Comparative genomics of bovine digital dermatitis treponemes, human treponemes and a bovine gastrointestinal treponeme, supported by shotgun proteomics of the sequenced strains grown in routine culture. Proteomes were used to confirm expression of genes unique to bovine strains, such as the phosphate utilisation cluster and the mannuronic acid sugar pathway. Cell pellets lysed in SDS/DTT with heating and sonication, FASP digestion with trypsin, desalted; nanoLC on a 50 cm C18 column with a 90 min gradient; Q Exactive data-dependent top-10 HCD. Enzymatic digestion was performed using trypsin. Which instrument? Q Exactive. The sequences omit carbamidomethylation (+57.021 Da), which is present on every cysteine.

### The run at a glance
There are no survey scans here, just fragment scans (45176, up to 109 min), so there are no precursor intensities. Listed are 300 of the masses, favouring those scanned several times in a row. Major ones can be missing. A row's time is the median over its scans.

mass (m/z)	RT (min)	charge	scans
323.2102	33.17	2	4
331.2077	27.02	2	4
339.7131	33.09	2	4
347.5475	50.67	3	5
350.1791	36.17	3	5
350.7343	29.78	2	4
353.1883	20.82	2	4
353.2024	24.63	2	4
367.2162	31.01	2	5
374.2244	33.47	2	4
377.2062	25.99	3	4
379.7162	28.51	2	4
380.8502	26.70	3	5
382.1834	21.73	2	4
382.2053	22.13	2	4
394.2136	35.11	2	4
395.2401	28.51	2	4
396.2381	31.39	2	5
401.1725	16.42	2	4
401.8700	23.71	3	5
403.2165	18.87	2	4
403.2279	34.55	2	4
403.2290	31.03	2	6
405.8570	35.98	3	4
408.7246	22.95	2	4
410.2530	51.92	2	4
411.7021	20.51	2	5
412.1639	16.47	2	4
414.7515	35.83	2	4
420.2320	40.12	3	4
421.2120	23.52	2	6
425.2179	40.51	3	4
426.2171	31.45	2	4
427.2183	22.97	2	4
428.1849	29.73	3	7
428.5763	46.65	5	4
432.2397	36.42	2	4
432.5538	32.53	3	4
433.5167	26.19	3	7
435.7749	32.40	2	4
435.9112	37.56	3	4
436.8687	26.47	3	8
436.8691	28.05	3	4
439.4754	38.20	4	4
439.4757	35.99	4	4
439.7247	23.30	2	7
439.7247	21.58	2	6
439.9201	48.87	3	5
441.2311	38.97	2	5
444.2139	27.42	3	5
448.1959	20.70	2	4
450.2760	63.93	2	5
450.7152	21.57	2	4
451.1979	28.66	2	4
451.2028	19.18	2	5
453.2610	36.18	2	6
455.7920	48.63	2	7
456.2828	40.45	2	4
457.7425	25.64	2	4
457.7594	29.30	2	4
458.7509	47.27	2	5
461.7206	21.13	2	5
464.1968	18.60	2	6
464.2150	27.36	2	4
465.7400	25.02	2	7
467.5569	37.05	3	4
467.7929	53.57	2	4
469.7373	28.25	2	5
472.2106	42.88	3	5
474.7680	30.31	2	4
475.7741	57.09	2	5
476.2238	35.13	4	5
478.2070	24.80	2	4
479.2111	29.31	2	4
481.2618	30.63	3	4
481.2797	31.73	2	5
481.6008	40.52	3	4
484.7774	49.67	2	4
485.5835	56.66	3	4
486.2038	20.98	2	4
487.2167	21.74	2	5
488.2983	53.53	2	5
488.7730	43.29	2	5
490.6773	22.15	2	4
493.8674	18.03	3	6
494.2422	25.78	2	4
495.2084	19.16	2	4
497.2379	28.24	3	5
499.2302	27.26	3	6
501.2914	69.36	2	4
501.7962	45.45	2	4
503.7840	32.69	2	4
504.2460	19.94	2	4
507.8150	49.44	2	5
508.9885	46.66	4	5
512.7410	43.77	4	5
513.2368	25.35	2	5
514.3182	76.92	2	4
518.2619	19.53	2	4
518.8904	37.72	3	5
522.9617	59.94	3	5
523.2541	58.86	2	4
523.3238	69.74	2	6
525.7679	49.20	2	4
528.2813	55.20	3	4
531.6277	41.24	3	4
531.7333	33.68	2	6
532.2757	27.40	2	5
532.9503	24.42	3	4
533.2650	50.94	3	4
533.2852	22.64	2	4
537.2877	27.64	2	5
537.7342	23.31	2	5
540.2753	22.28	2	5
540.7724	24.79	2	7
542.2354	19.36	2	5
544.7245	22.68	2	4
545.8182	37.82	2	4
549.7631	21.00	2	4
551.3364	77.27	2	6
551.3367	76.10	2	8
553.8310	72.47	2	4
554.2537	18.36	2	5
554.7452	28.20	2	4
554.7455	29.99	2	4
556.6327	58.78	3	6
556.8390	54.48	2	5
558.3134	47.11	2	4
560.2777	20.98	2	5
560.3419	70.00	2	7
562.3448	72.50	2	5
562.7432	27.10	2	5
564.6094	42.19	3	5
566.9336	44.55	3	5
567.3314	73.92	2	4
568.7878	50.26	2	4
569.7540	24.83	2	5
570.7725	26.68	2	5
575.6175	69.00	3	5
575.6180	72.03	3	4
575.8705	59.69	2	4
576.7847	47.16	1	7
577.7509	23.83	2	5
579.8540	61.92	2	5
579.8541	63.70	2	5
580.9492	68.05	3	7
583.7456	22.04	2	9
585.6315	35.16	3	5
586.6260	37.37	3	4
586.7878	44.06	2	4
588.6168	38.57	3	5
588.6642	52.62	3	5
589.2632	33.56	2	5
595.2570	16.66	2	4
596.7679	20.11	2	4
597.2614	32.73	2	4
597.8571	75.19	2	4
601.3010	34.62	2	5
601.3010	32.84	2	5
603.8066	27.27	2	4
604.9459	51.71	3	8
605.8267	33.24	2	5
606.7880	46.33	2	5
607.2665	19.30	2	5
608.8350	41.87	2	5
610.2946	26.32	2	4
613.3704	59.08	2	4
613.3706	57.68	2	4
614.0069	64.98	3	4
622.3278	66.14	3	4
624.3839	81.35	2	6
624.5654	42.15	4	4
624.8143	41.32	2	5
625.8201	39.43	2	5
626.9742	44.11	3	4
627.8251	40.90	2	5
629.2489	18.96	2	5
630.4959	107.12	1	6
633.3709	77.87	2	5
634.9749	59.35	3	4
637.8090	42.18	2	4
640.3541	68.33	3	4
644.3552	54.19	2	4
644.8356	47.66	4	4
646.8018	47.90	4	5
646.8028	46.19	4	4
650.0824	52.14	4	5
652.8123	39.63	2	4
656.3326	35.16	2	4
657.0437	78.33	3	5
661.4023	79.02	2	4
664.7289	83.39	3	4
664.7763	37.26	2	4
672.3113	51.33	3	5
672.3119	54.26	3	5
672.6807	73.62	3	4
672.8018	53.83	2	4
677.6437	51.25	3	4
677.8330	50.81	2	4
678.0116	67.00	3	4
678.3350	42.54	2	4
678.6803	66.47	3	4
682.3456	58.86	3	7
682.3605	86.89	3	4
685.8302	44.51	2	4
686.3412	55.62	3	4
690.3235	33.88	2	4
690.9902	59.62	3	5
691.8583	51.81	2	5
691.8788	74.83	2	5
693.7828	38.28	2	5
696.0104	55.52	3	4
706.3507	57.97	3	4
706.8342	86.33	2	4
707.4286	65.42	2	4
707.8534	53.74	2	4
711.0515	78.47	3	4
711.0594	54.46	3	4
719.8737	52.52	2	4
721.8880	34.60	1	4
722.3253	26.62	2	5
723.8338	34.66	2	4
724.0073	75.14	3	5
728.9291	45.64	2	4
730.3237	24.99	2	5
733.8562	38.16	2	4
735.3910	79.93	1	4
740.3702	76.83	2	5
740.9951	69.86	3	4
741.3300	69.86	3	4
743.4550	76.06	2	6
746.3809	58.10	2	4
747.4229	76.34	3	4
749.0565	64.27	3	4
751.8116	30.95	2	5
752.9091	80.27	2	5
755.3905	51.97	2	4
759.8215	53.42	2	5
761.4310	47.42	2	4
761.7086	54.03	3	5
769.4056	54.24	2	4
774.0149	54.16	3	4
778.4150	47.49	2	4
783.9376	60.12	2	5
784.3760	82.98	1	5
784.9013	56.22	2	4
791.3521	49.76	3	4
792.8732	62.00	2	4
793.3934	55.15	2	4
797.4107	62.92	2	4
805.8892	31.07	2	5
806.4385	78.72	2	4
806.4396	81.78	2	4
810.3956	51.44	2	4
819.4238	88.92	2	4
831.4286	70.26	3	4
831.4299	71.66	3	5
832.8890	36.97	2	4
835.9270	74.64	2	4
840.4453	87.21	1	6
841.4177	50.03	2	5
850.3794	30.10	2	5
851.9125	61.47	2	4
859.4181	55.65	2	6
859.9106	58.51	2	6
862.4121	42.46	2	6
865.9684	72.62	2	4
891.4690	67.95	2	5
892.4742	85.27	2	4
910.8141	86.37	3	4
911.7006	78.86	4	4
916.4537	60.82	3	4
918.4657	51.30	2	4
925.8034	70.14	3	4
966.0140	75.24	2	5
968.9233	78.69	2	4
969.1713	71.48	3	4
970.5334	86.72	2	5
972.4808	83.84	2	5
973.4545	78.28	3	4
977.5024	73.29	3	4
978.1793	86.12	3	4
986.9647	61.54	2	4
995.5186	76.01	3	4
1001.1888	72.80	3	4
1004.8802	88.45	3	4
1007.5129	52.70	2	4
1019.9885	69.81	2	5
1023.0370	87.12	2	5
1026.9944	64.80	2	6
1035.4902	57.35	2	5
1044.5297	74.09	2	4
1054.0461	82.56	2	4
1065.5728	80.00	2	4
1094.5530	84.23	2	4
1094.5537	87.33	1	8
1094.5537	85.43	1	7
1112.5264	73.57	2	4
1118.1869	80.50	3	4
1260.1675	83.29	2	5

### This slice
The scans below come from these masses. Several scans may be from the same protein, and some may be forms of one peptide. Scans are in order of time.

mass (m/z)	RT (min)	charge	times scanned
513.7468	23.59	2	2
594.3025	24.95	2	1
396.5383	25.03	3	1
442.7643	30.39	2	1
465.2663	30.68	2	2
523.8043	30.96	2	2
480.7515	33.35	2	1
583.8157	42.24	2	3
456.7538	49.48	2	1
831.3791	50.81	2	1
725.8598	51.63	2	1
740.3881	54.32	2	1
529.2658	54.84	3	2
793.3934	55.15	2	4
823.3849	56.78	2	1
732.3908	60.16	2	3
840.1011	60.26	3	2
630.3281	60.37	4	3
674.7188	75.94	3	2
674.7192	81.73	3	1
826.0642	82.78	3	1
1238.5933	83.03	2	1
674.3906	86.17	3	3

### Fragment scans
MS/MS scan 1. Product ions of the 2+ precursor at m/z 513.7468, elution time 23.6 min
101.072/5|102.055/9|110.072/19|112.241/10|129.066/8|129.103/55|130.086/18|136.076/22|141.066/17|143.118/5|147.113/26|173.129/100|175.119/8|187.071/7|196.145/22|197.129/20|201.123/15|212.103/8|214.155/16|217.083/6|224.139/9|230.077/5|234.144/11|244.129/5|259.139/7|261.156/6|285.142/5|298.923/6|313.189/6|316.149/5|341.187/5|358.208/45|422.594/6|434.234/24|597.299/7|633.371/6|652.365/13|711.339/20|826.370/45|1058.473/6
Peak identities:
- 173.13: a2+
- 826.37: y7+
- 434.23: y4+
- 136.08: immonium Y
- 711.34: y6+
- 201.12: b2+
- 175.12: y1+
- 259.14: y2-NH3+
- 597.30: y5+
- 316.15: b3+
Peptide matches: {"SLDNYSATR": "very strong"}
Protein: HD domain-containing protein (TPE_1830, S6A8R8, Treponema pedis)

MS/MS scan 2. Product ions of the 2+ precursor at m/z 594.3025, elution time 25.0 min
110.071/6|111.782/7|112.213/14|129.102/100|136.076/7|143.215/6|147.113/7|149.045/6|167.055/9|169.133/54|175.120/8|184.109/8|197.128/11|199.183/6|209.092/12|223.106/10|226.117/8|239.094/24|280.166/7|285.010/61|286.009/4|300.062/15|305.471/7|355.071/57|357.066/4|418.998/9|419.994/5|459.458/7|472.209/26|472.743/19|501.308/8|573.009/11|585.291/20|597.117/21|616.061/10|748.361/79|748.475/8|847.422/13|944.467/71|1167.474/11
Peak identities:
- 748.36: y5+
- 944.47: y7+
- 472.21: y3+
- 585.29: y4+
- 472.74: y7++
- 847.42: y6+
- 175.12: y1+
- 226.12: b2-H2O+
- 136.08: immonium Y
- 110.07: immonium H
Peptide matches: {"DKPVYLHCR": "very strong"}
Protein: Coenzyme A disulfide reductase (TPE_2679, S6A585, Treponema pedis)

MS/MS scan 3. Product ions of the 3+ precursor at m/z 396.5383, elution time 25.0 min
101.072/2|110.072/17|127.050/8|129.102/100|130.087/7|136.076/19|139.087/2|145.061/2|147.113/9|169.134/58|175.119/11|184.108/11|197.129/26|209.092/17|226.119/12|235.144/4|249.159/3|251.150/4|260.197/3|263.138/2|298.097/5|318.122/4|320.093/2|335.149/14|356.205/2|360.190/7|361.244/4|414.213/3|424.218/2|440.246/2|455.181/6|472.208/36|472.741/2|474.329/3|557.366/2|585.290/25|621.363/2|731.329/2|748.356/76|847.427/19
The same neutral mass as scan 2, in a different charge state and at about the same time. Shared peaks include that scan's y1+, y3+, y4+, y5+, y6+ and y7++.
Peak identities:
- 748.36: y5+
- 169.13: int(PV-CO)
- 472.21: y3+
- 197.13: int(PV)
- 585.29: y4+
- 136.08: immonium Y
- 847.43: y6+
- 110.07: immonium H
- 335.15: y2+
- 226.12: b2-H2O+
- 175.12: y1+
- 360.19: int(PVY)
- 455.18: y3-NH3+
- 298.10: int(HC)
- 235.14: int(VY-CO)
- 251.15: int(LH)
- 318.12: y2-NH3+
- 414.21: int(YLH)
- 424.22: y6++
- 472.74: y7++
- 731.33: y5-NH3+
- 440.25: b4+
- 263.14: int(VY)
Peptide matches: {"DKPVYLHCR": "very strong"}
Protein: Coenzyme A disulfide reductase (TPE_2679, S6A585, Treponema pedis)
Probably mixed in: GDM[Oxidation]LTIK, 2+, precursor 397.21. Ions: y1+ 147.11, y2+ 260.20, b3+ 320.09, y3+ 361.24, y4+ 474.33, y5+ 621.36

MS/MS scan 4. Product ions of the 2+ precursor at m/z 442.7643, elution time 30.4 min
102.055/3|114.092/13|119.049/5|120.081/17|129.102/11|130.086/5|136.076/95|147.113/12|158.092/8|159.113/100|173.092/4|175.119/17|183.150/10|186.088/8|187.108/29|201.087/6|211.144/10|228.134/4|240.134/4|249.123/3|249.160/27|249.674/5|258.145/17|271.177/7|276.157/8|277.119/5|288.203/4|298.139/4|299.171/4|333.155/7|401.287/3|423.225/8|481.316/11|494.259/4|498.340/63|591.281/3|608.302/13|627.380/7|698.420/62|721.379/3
Peak identities:
- 159.11: a2+
- 698.42: y6+
- 187.11: b2+
- 258.15: b3+
- 175.12: y1+
- 158.09: y1-NH3+
- 627.38: y5+
- 240.13: b3-H2O+
- 102.06: immonium E
Peptide matches: {"VSALPIER": "very weak"}
Protein: HK97 family phage major capsid protein (HNP76_002836, A0A7W8GBU9, Treponema ruminis), if the peptide is right

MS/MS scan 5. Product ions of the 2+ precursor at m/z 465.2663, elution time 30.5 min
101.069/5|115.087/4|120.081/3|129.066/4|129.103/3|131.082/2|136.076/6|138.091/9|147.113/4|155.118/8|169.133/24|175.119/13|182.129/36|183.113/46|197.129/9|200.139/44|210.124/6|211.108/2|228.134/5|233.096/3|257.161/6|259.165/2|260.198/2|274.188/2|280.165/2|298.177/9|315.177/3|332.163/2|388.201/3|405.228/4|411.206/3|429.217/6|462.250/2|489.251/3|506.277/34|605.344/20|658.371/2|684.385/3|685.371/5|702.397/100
Peak identities:
- 702.40: y6+
- 200.14: a2+
- 506.28: y4+
- 169.13: int(VP-CO)
- 605.34: y5+
- 175.12: y1+
- 298.18: int(PVT)
- 197.13: int(VP)
- 210.12: b2-H2O+
- 257.16: y2-NH3+
- 429.22: int(PVTM)
- 685.37: y6-NH3+
- 228.13: b2+
- 101.07: a1+
- 405.23: y3+
- 684.39: y6-H2O+
- 233.10: int(TM)
- 489.25: y4-NH3+
- 388.20: y3-NH3+
- 280.17: int(PVT-H2O)
- 274.19: y2+
- 332.16: int(VTM)
- 211.11: b2-NH3+
Peptide matches: {"QVPVTMVR": "very strong"}
Protein: Coenzyme A disulfide reductase (TPE_2679, S6A585, Treponema pedis)

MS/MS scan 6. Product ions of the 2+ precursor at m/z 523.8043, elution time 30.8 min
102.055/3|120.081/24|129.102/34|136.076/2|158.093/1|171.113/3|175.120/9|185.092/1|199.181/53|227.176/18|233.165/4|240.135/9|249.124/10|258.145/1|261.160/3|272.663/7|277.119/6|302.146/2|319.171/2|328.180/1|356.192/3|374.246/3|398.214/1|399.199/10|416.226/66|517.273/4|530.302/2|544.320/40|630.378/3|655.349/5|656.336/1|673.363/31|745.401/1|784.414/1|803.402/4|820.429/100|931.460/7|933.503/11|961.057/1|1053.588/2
Peak identities:
- 820.43: y7+
- 416.23: y4+
- 199.18: a2+
- 544.32: y5+
- 673.36: y6+
- 120.08: immonium F
- 227.18: b2+
- 933.50: y8+
- 249.12: int(FE-CO)
- 399.20: y4-NH3+
- 175.12: y1+
- 240.14: int(EK-H2O)
- 272.66: y5++
- 277.12: int(FE)
- 655.35: y6-H2O+
- 233.17: int(IF-CO)
- 803.40: y7-NH3+
- 261.16: int(IF)
- 102.06: immonium E
- 374.25: b3+
- 319.17: y3+
- 302.15: y3-NH3+
- 158.09: y1-NH3+
- 656.34: y6-NH3+
- 398.21: y4-H2O+
- 258.15: int(EK)
- 328.18: y6-H2O++
- 185.09: int(PS)
Peptide matches: {"LIFEKPSGR": "very strong"}
Protein: Coenzyme A disulfide reductase (TPE_2679, S6A585, Treponema pedis)

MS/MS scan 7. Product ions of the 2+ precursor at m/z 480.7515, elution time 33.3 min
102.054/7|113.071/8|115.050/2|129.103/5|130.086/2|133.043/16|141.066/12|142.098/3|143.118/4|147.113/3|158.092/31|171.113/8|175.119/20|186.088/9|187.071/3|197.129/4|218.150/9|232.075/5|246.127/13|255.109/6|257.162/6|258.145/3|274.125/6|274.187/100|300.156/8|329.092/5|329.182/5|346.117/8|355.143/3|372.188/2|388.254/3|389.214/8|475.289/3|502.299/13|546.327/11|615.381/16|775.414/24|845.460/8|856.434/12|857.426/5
Peak identities:
- 274.19: y2+
- 158.09: a2+
- 775.41: y6+
- 175.12: y1+
- 615.38: y5+
- 133.04: immonium C(cam)
- 246.13: int(CI-CO)
- 502.30: y4+
- 186.09: b2+
- 346.12: b3+
- 389.21: y3+
- 274.13: int(CI)
- 257.16: y2-NH3+
- 329.09: b3-NH3+
- 232.08: int(AC)
- 372.19: y3-NH3+
Peptide matches: {"NACIIDVR": "very strong"}
Protein: Coenzyme A disulfide reductase (TPE_2679, S6A585, Treponema pedis)
Probably mixed in: LGEIASGIAK, 2+, precursor 479.78. Ions: y1+ 147.11, b2+ 171.11, y2+ 218.15, b3+ 300.16, y4+ 388.25, y5+ 475.29, y6+ 546.33

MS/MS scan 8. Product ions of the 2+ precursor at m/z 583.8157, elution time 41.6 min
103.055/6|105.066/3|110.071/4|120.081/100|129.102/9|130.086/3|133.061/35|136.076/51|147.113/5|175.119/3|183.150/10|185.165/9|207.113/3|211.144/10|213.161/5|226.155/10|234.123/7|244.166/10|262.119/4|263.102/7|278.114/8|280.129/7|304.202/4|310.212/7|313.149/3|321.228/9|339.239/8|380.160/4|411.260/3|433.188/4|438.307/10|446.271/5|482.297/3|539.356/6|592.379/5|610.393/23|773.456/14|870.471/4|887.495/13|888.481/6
Peak identities:
- 120.08: immonium F
- 136.08: immonium Y
- 133.06: y1+
- 610.39: b6+
- 773.46: b7+
- 887.50: b8+
- 211.14: int(PI)
- 438.31: b4+
- 183.15: int(PI-CO)
- 226.16: b2+
- 321.23: b3-H2O+
- 185.17: int(IV-CO)
- 339.24: b3+
- 278.11: int(YN)
- 280.13: y2+
- 263.10: y2-NH3+
- 310.21: int(PIV)
- 539.36: b5+
- 213.16: int(IV)
- 592.38: b6-H2O+
- 870.47: b8-NH3+
- 262.12: y2-H2O+
- 411.26: int(PIVT)
- 482.30: int(PIVTA)
Peptide matches: {"KPIVTAYNFN": "very strong"}
Protein: Coenzyme A disulfide reductase (TPE_2679, S6A585, Treponema pedis)

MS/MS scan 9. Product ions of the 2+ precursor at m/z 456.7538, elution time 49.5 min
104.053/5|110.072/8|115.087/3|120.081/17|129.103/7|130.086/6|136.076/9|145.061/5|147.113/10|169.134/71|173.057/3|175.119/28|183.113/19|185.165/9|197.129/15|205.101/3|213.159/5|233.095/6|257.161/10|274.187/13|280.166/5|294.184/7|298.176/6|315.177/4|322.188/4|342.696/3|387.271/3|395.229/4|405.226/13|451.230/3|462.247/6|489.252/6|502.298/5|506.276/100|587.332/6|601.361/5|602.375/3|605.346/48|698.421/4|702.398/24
Compared with scan 5, the neutral mass is about 17.02 Da lighter. The peaks in common include scan 5's y1+, y2+, y3+, y4+, y5+ and y6+.
Peak identities:
- 506.28: y4+
- 169.13: int(VP-CO)
- 605.35: y5+
- 175.12: y1+
- 702.40: y6+
- 183.11: a2+
- 197.13: int(VP)
- 405.23: y3+
- 274.19: y2+
- 257.16: y2-NH3+
- 587.33: y5-H2O+
- 298.18: int(PVT)
- 233.10: int(TM)
- 489.25: y4-NH3+
- 104.05: immonium M
- 280.17: a3+
- 205.10: int(TM-CO)
- 342.70: y6-H2O++
Peptide matches: {"[Gln->pyro-Glu]-QVPVTMVR": "very strong"}
Protein: Coenzyme A disulfide reductase (TPE_2679, S6A585, Treponema pedis)

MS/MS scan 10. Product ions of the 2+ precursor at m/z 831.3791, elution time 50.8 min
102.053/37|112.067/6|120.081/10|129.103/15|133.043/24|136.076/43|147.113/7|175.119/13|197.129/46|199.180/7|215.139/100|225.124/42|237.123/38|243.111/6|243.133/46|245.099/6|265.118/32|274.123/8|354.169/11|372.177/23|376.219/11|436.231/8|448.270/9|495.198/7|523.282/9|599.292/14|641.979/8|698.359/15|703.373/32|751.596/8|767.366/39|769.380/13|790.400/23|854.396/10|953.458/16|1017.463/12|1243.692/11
Peak identities:
- 215.14: a2+
- 243.13: b2+
- 136.08: immonium Y
- 225.12: b2-H2O+
- 767.37: y7+
- 102.05: a1+
- 703.37: y7-CH4SO+
- 133.04: immonium C(cam)
- 372.18: b3+
- 790.40: y8-CH4SO+
- 129.10: y1-H2O+
- 1017.46: y9+
- 376.22: y4+
- 354.17: b3-H2O+
- 854.40: y8+
- 120.08: immonium F
- 523.28: y5+
- 274.12: int(LC)
- 147.11: y1+
Peptide matches: {"ELELCYSPM[Oxidation]FGTAK": "very strong"}
Protein: Coenzyme A disulfide reductase (TPE_2679, S6A585, Treponema pedis)

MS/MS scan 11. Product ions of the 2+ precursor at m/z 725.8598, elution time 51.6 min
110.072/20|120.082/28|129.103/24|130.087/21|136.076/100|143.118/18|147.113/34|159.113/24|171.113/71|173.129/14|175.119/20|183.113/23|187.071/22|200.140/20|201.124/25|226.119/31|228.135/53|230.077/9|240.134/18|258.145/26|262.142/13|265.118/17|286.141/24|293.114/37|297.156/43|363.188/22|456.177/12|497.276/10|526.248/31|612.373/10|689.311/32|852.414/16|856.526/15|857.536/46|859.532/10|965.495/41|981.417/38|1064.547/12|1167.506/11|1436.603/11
Peak identities:
- 136.08: immonium Y
- 171.11: b2+
- 981.42: y7+
- 147.11: y1+
- 689.31: y5+
- 526.25: y4+
- 258.15: int(GLS)
- 129.10: y1-H2O+
- 363.19: y3+
- 130.09: y1-NH3+
- 240.13: int(GLS-H2O)
- 143.12: a2+
- 262.14: y2+
- 456.18: int(YEY)
- 1167.51: y9+
Peptide matches: {"LGLSVYEYYTDK": "very strong"}
Protein: Coenzyme A disulfide reductase (TPE_2679, S6A585, Treponema pedis)

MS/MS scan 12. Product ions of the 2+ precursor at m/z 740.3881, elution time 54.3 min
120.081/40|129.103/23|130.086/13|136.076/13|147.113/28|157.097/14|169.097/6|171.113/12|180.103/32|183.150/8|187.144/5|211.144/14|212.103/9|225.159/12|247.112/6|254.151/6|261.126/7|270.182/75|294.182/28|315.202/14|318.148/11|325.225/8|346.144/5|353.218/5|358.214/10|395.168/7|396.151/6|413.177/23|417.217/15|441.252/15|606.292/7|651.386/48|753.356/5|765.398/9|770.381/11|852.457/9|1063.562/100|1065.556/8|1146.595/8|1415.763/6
Peak identities:
- 1063.56: y9+
- 270.18: b3+
- 651.39: y5+
- 120.08: immonium F
- 147.11: y1+
- 294.18: y2+
- 413.18: int(PNSN)
- 129.10: a2+
- 441.25: y3+
- 417.22: b4+
- 211.14: int(PL)
- 157.10: b2+
- 130.09: y1-NH3+
- 171.11: int(GL)
- 318.15: int(GLM[Oxidation])
- 358.21: int(PLF)
- 852.46: y7+
- 212.10: int(PN)
- 1146.60: y10-CH4SO+
- 183.15: int(PL-CO)
- 261.13: int(LM[Oxidation])
- 353.22: b4-CH4SO+
Peptide matches: {"VGLM[Oxidation]PNSNPLFFK": "very strong"}
Protein: Coenzyme A disulfide reductase (TPE_2679, S6A585, Treponema pedis)

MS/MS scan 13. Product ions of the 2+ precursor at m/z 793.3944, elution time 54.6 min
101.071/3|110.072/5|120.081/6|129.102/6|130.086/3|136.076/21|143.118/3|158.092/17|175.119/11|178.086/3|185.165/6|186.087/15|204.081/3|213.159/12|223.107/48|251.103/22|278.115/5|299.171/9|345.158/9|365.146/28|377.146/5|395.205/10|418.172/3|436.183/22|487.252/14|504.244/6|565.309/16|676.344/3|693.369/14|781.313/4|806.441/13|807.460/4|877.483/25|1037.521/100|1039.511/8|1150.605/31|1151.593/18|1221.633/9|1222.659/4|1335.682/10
Peak identities:
- 1037.52: y9+
- 223.11: a2+
- 1150.61: y10+
- 365.15: b3+
- 877.48: y8+
- 251.10: b2+
- 436.18: b4+
- 136.08: immonium Y
- 158.09: y1-NH3+
- 565.31: y5+
- 186.09: int(NA)
- 693.37: y6+
- 175.12: y1+
- 395.21: y3+
- 1335.68: y12+
- 345.16: int(AIC)
- 1221.63: y11+
- 299.17: int(NAI)
- 278.12: int(YN)
- 418.17: b4-H2O+
- 676.34: y6-NH3+
- 101.07: immonium Q
Peptide matches: {"SYNAICALQGLGYR": "very strong"}
Protein: Coenzyme A disulfide reductase (TPE_2679, S6A585, Treponema pedis)

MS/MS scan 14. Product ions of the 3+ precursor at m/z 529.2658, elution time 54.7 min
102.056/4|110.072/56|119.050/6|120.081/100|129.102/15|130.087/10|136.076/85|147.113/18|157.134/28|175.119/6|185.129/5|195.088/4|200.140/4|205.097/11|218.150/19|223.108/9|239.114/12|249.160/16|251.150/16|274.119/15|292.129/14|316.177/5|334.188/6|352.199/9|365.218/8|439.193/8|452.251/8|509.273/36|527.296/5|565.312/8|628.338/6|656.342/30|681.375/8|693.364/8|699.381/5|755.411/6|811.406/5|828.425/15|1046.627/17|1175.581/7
The same neutral mass as scan 13, at another charge and at about the same time. Shared peaks include scan 13's y1+, y5+ and y6+.
Peak identities:
- 136.08: immonium Y
- 223.11: a2+
- 565.31: y5+
- 693.36: y6+
- 175.12: y1+
Peptide matches: {"SYNAICALQGLGYR": "weak"}
Protein: Coenzyme A disulfide reductase (TPE_2679, S6A585, Treponema pedis), if the peptide is right
Probably mixed in: YLLHTAEVFGSFAK, 3+, precursor 528.28. Ions: y1+ 147.11, y2+ 218.15, y3+ 365.22, y4+ 452.25, y5+ 509.27, b4+ 527.30, y6+ 656.34, b6+ 699.38, y7+ 755.41, b7+ 828.43

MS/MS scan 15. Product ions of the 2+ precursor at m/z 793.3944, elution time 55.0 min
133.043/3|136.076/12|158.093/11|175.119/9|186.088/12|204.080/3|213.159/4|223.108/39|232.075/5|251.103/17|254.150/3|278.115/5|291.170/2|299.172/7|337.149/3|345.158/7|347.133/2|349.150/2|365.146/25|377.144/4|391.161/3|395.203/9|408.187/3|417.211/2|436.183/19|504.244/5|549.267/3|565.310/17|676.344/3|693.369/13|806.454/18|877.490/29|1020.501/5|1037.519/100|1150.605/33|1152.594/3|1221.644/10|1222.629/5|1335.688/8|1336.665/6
The same precursor as scan 13 and at about the same time. Recurring here: that scan's y3+, y5+, y6+, y8+, y9+, y10+, y11+ and y12+.
Peak identities:
- 1037.52: y9+
- 223.11: a2+
- 1150.61: y10+
- 877.49: y8+
- 365.15: b3+
- 436.18: b4+
- 806.45: y7+
- 565.31: y5+
- 251.10: b2+
- 693.37: y6+
- 186.09: int(NA)
- 136.08: immonium Y
- 158.09: y1-NH3+
- 1221.64: y11+
- 175.12: y1+
- 395.20: y3+
- 1335.69: y12+
- 345.16: int(AIC)
- 299.17: int(NAI)
- 1020.50: y9-NH3+
- 232.08: int(CA)
- 278.12: int(YN)
- 408.19: a4+
- 337.15: a3+
- 133.04: immonium C(cam)
- 676.34: y6-NH3+
- 204.08: int(CA-CO)
- 549.27: b5+
- 349.15: int(YNA)
- 347.13: b3-H2O+
Peptide matches: {"SYNAICALQGLGYR": "very strong"}
Protein: Coenzyme A disulfide reductase (TPE_2679, S6A585, Treponema pedis)

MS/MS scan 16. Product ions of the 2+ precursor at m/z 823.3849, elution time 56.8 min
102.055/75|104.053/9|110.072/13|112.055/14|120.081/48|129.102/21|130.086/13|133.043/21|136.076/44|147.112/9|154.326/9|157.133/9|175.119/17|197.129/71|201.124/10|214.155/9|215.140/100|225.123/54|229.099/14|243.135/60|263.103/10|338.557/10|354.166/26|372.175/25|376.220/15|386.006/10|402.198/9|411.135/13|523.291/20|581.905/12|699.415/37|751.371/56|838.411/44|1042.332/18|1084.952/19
Against scan 10, the neutral mass is about 15.99 Da lighter. The peaks in common include scan 10's b2+, b3+, y1+, y4+ and y5+. Moved by the same mass: scan 10's y7+ to 751.37, y8+ to 838.41.
Peak identities:
- 215.14: a2+
- 102.06: a1+
- 243.14: b2+
- 751.37: y7+
- 225.12: b2-H2O+
- 120.08: immonium F
- 838.41: y8+
- 136.08: immonium Y
- 354.17: b3-H2O+
- 372.18: b3+
- 129.10: y1-H2O+
- 133.04: immonium C(cam)
- 523.29: y5+
- 376.22: y4+
- 229.10: int(PM)
- 411.14: int(CYS)
- 130.09: y1-NH3+
- 201.12: y2-NH3+
- 147.11: y1+
- 104.05: immonium M
Peptide matches: {"ELELCYSPMFGTAK": "very strong"}
Protein: Coenzyme A disulfide reductase (TPE_2679, S6A585, Treponema pedis)

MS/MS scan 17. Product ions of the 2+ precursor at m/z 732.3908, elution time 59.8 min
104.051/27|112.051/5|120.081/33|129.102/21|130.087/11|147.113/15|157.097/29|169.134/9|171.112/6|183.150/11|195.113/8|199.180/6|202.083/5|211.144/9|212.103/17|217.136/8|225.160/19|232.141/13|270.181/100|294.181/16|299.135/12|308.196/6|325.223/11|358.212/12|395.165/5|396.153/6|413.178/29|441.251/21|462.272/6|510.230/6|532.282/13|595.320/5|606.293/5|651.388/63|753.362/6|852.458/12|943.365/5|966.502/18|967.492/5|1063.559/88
Relative to scan 12, the neutral mass is about 15.99 Da lighter. Recurring here: scan 12's b2+, b3+, y1+, y2+, y3+, y5+, y7+ and y9+.
Peak identities:
- 270.18: b3+
- 1063.56: y9+
- 651.39: y5+
- 120.08: immonium F
- 413.18: int(PNSN)
- 157.10: b2+
- 104.05: immonium M
- 129.10: a2+
- 441.25: y3+
- 966.50: y8+
- 212.10: int(PN)
- 294.18: y2+
- 147.11: y1+
- 532.28: y9++
- 852.46: y7+
- 358.21: int(PLF)
- 299.14: int(PNS)
- 130.09: y1-NH3+
- 183.15: int(PL-CO)
- 211.14: int(PL)
- 171.11: int(GL)
- 510.23: int(PNSNP)
- 202.08: int(NS)
Peptide matches: {"VGLMPNSNPLFFK": "very strong"}
Protein: Coenzyme A disulfide reductase (TPE_2679, S6A585, Treponema pedis)

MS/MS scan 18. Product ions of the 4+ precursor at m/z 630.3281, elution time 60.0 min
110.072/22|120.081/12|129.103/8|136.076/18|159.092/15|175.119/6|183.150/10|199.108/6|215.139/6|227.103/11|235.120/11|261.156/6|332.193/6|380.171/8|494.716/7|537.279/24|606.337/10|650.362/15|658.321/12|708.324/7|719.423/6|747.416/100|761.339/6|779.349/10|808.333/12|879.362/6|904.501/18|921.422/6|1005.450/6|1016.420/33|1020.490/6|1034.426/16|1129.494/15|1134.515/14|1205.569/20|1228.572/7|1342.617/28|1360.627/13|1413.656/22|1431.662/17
Peak identities:
- 747.42: y6+
- 1016.42: b9-H2O+
- 1342.62: b12-H2O+
- 537.28: y4+
- 110.07: immonium H
- 1413.66: b13-H2O+
- 1431.66: b13+
- 1034.43: b9+
- 650.36: y5+
- 1360.63: b12+
- 120.08: immonium F
- 227.10: b2+
- 1228.57: b11-H2O+
- 879.36: b8-H2O+
- 175.12: y1+
- 199.11: a2+
Peptide matches: {"EPHEFEAGHIVNAINIPLSQFR": "strong"}
Protein: Coenzyme A disulfide reductase (TPE_2679, S6A585, Treponema pedis)
Probably mixed in: HPYFYAPELLYYANK, 3+, precursor 630.32. Ions: b2+ 235.12, y2+ 261.16, y3+ 332.19, y5+ 658.32, b6+ 779.35, b8+ 1005.45

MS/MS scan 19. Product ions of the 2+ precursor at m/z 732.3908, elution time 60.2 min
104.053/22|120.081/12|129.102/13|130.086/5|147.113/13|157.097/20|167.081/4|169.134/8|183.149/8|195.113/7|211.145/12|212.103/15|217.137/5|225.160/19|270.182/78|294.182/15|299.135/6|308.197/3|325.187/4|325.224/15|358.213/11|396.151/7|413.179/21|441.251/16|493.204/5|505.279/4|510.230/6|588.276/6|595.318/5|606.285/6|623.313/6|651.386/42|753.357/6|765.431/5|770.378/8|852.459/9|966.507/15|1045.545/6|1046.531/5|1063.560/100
Same precursor as scan 17 and at about the same time. Recurring here: that scan's b3+, y1+, y2+, y3+, y5+, y7+, y8+ and y9+.
Peak identities:
- 1063.56: y9+
- 270.18: b3+
- 651.39: y5+
- 104.05: immonium M
- 413.18: int(PNSN)
- 157.10: b2+
- 441.25: y3+
- 966.51: y8+
- 294.18: y2+
- 212.10: int(PN)
- 147.11: y1+
- 129.10: a2+
- 120.08: immonium F
- 211.15: int(PL)
- 358.21: int(PLF)
- 852.46: y7+
- 183.15: int(PL-CO)
- 510.23: int(PNSNP)
- 623.31: int(PNSNPL)
- 299.14: int(PNS)
- 1045.55: y9-H2O+
- 130.09: y1-NH3+
- 765.43: y6+
- 1046.53: y9-NH3+
- 505.28: int(PLFF)
- 325.19: int(NPL)
Peptide matches: {"VGLMPNSNPLFFK": "very strong"}
Protein: Coenzyme A disulfide reductase (TPE_2679, S6A585, Treponema pedis)

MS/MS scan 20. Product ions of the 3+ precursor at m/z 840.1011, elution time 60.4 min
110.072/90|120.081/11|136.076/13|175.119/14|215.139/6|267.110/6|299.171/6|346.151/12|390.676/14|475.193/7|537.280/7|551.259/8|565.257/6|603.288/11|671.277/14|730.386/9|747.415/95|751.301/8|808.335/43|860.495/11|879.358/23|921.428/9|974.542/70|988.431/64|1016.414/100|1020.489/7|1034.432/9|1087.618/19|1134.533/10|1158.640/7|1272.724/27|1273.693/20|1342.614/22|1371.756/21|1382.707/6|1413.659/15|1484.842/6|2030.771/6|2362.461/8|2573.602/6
The same neutral mass as scan 18, in a different charge state and at about the same time. The peaks in common include scan 18's b9+, y1+, y4+ and y6+.
Peak identities:
- 1016.41: b9-H2O+
- 747.42: y6+
- 110.07: immonium H
- 974.54: y8+
- 1272.72: y11+
- 879.36: b8-H2O+
- 1342.61: b12-H2O+
- 1371.76: y12+
- 1087.62: y9+
- 1413.66: b13-H2O+
- 175.12: y1+
- 346.15: b3-H2O+
- 120.08: immonium F
- 860.50: y7+
- 1034.43: b9+
- 730.39: y6-NH3+
- 751.30: b6-H2O+
- 475.19: b4-H2O+
- 537.28: y4+
- 1484.84: y13+
- 565.26: b10-H2O++
- 267.11: int(HE)
- 299.17: int(NAI)
Peptide matches: {"EPHEFEAGHIVNAINIPLSQFR": "strong"}
Protein: Coenzyme A disulfide reductase (TPE_2679, S6A585, Treponema pedis)

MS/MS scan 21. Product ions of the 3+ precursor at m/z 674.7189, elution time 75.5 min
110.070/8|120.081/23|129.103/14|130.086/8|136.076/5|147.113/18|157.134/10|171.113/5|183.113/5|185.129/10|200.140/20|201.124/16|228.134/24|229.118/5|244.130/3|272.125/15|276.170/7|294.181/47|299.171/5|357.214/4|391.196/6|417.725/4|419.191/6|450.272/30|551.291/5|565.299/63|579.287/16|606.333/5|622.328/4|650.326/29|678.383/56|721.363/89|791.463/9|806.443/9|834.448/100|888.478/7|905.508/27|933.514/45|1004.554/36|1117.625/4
Peak identities:
- 834.45: b8+
- 721.36: b7+
- 565.30: y5+
- 678.38: y6+
- 294.18: y2+
- 933.51: b9+
- 1004.55: b10+
- 450.27: y4+
- 650.33: b6+
- 905.51: y8+
- 228.13: int(LN)
- 120.08: immonium F
- 200.14: int(LN-CO)
- 147.11: y1+
- 201.12: a2+
- 579.29: b5+
- 272.13: int(N[Deamidated]GV)
- 129.10: y1-H2O+
- 157.13: int(AL-CO)
- 185.13: int(AL)
- 806.44: b16-H2O++
- 791.46: y7+
- 130.09: y1-NH3+
- 110.07: immonium H
- 276.17: y2-H2O+
- 888.48: y8-NH3+
- 419.19: int(N[Deamidated]GVF)
- 551.29: a5+
- 171.11: int(VA)
- 229.12: b2+
- 299.17: int(ALN)
- 622.33: a6+
- 417.73: b8++
Peptide matches: {"DIVNHAALVALNILN[Deamidated]GVFK": "very strong"}
Protein: Coenzyme A disulfide reductase (TPE_2679, S6A585, Treponema pedis)

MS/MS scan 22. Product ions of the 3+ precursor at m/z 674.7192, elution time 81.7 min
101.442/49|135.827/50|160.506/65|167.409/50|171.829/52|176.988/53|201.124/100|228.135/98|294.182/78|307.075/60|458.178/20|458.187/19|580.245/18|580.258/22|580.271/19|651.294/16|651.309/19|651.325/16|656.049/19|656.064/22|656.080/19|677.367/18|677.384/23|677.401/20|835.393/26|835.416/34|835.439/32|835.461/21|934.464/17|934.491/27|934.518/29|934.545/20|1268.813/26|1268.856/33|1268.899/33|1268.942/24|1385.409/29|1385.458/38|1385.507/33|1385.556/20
Peak identities:
- 201.12: a2+
- 294.18: y2+
- 835.44: b8+
- 934.49: b9+
- 677.40: y6+
- 651.31: b6+
- 580.27: b5+
Peptide matches: {"DIVN[Deamidated]HAALVALNILNGVFK": "weak"}
Protein: Coenzyme A disulfide reductase (TPE_2679, S6A585, Treponema pedis), if the peptide is right

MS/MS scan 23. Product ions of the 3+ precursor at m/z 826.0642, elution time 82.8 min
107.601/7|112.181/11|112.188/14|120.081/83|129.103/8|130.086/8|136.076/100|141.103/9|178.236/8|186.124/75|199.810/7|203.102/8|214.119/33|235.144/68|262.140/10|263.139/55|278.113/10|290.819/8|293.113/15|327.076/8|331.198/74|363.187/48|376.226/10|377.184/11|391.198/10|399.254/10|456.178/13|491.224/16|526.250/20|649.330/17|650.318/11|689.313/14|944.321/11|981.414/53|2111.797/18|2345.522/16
Relative to scan 11, this peptide measures about 1025.47 Da heavier. Shared peaks include scan 11's y2+, y3+, y4+, y5+ and y7+.
Peak identities:
- 136.08: immonium Y
- 120.08: immonium F
- 186.12: a2+
- 235.14: int(VY-CO)
- 263.14: int(VY)
- 981.41: y7+
- 363.19: y3+
- 214.12: b2+
- 526.25: y4+
- 491.22: b4+
- 293.11: int(YE)
- 689.31: y5+
- 456.18: int(YEY)
- 377.18: b3+
- 278.11: int(YN)
- 391.20: int(YNI)
- 262.14: y2+
- 129.10: y1-H2O+
- 130.09: y1-NH3+
Peptide matches: {"NVYNIMGSFLGLSVYEYYTDK": "strong"}
Protein: Coenzyme A disulfide reductase (TPE_2679, S6A585, Treponema pedis)

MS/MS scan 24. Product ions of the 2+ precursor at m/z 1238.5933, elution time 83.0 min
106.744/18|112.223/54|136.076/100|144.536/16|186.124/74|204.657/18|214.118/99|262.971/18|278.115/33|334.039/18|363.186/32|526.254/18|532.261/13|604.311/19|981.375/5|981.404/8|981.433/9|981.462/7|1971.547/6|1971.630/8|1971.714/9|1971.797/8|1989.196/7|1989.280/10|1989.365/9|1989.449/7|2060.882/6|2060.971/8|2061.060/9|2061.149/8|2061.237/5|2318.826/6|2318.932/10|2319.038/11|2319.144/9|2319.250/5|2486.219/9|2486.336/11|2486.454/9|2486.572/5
Same neutral mass as scan 23, at another charge and at about the same time. Recurring here: that scan's b2+, y3+, y4+ and y7+.
Peak identities:
- 136.08: immonium Y
- 214.12: b2+
- 186.12: a2+
- 278.12: int(YN)
- 363.19: y3+
- 604.31: b5+
- 526.25: y4+
- 981.43: y7+
Peptide matches: {"NVYNIMGSFLGLSVYEYYTDK": "strong"}
Protein: Coenzyme A disulfide reductase (TPE_2679, S6A585, Treponema pedis)

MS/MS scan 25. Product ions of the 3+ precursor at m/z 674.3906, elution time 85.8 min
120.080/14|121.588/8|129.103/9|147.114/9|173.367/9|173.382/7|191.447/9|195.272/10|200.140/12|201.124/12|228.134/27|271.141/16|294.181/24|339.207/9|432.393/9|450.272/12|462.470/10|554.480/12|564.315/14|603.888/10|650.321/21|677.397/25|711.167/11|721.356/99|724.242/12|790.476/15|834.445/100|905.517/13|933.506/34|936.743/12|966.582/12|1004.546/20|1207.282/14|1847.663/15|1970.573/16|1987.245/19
Compared with scan 21, this peptide measures about 0.98 Da lighter. Shared peaks include scan 21's b6+, b7+, b8+, b9+, b10+, y1+, y2+ and y4+. Moved by the same mass: scan 21's y5+ to 564.32, y6+ to 677.40, y7+ to 790.48.
Peak identities:
- 834.45: b8+
- 721.36: b7+
- 933.51: b9+
- 228.13: int(LN)
- 677.40: y6+
- 294.18: y2+
- 650.32: b6+
- 1004.55: b10+
- 271.14: int(NGV)
- 790.48: y7+
- 564.32: y5+
- 120.08: immonium F
- 905.52: a9+
- 200.14: int(LN-CO)
- 201.12: a2+
- 450.27: y4+
- 129.10: y1-H2O+
- 147.11: y1+
- 339.21: y6++
Peptide matches: {"DIVNHAALVALNILNGVFK": "very strong"}
Protein: Coenzyme A disulfide reductase (TPE_2679, S6A585, Treponema pedis)

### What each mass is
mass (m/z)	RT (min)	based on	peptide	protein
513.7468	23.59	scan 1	SLDNYSATR	HD domain-containing protein (S6A8R8)
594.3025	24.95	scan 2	DKPVYLHCR	Coenzyme A disulfide reductase (S6A585)
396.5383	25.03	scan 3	DKPVYLHCR	Coenzyme A disulfide reductase (S6A585)
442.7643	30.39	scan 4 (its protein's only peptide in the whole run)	VSALPIER (only a guess)	HK97 family phage major capsid protein (A0A7W8GBU9), if the peptide is right (rests on one peptide)
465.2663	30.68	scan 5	QVPVTMVR	Coenzyme A disulfide reductase (S6A585)
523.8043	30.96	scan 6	LIFEKPSGR	Coenzyme A disulfide reductase (S6A585)
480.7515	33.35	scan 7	NACIIDVR	Coenzyme A disulfide reductase (S6A585)
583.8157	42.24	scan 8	KPIVTAYNFN	Coenzyme A disulfide reductase (S6A585)
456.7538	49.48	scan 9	[Gln->pyro-Glu]-QVPVTMVR	Coenzyme A disulfide reductase (S6A585)
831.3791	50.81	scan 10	ELELCYSPM[Oxidation]FGTAK	Coenzyme A disulfide reductase (S6A585)
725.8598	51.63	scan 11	LGLSVYEYYTDK	Coenzyme A disulfide reductase (S6A585)
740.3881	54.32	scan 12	VGLM[Oxidation]PNSNPLFFK	Coenzyme A disulfide reductase (S6A585)
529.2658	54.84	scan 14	SYNAICALQGLGYR (uncertain)	Coenzyme A disulfide reductase (S6A585), if the peptide is right
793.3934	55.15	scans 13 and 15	SYNAICALQGLGYR	Coenzyme A disulfide reductase (S6A585)
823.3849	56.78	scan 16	ELELCYSPMFGTAK	Coenzyme A disulfide reductase (S6A585)
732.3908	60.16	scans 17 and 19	VGLMPNSNPLFFK	Coenzyme A disulfide reductase (S6A585)
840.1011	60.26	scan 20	EPHEFEAGHIVNAINIPLSQFR	Coenzyme A disulfide reductase (S6A585)
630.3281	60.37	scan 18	EPHEFEAGHIVNAINIPLSQFR	Coenzyme A disulfide reductase (S6A585)
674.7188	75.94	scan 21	DIVNHAALVALNILN[Deamidated]GVFK	Coenzyme A disulfide reductase (S6A585)
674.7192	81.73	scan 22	DIVN[Deamidated]HAALVALNILNGVFK (uncertain)	Coenzyme A disulfide reductase (S6A585), if the peptide is right
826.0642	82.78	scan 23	NVYNIMGSFLGLSVYEYYTDK	Coenzyme A disulfide reductase (S6A585)
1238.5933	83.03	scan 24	NVYNIMGSFLGLSVYEYYTDK	Coenzyme A disulfide reductase (S6A585)
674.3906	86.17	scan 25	DIVNHAALVALNILNGVFK	Coenzyme A disulfide reductase (S6A585)

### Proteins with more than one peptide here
- Scans 2, 3, 5, 6, 7, 8, 9, 10, 11, 12, 13, 15, 16, 17, 18, 19, 20, 21, 23, 24 and 25: 12 peptides of Coenzyme A disulfide reductase (TPE_2679, S6A585, Treponema pedis). These scans cover residues 365-386, 420-460, 466-495, 504-512, 517-551 and 556-565 of its 565 residues. Scans 14 and 22 may belong here too.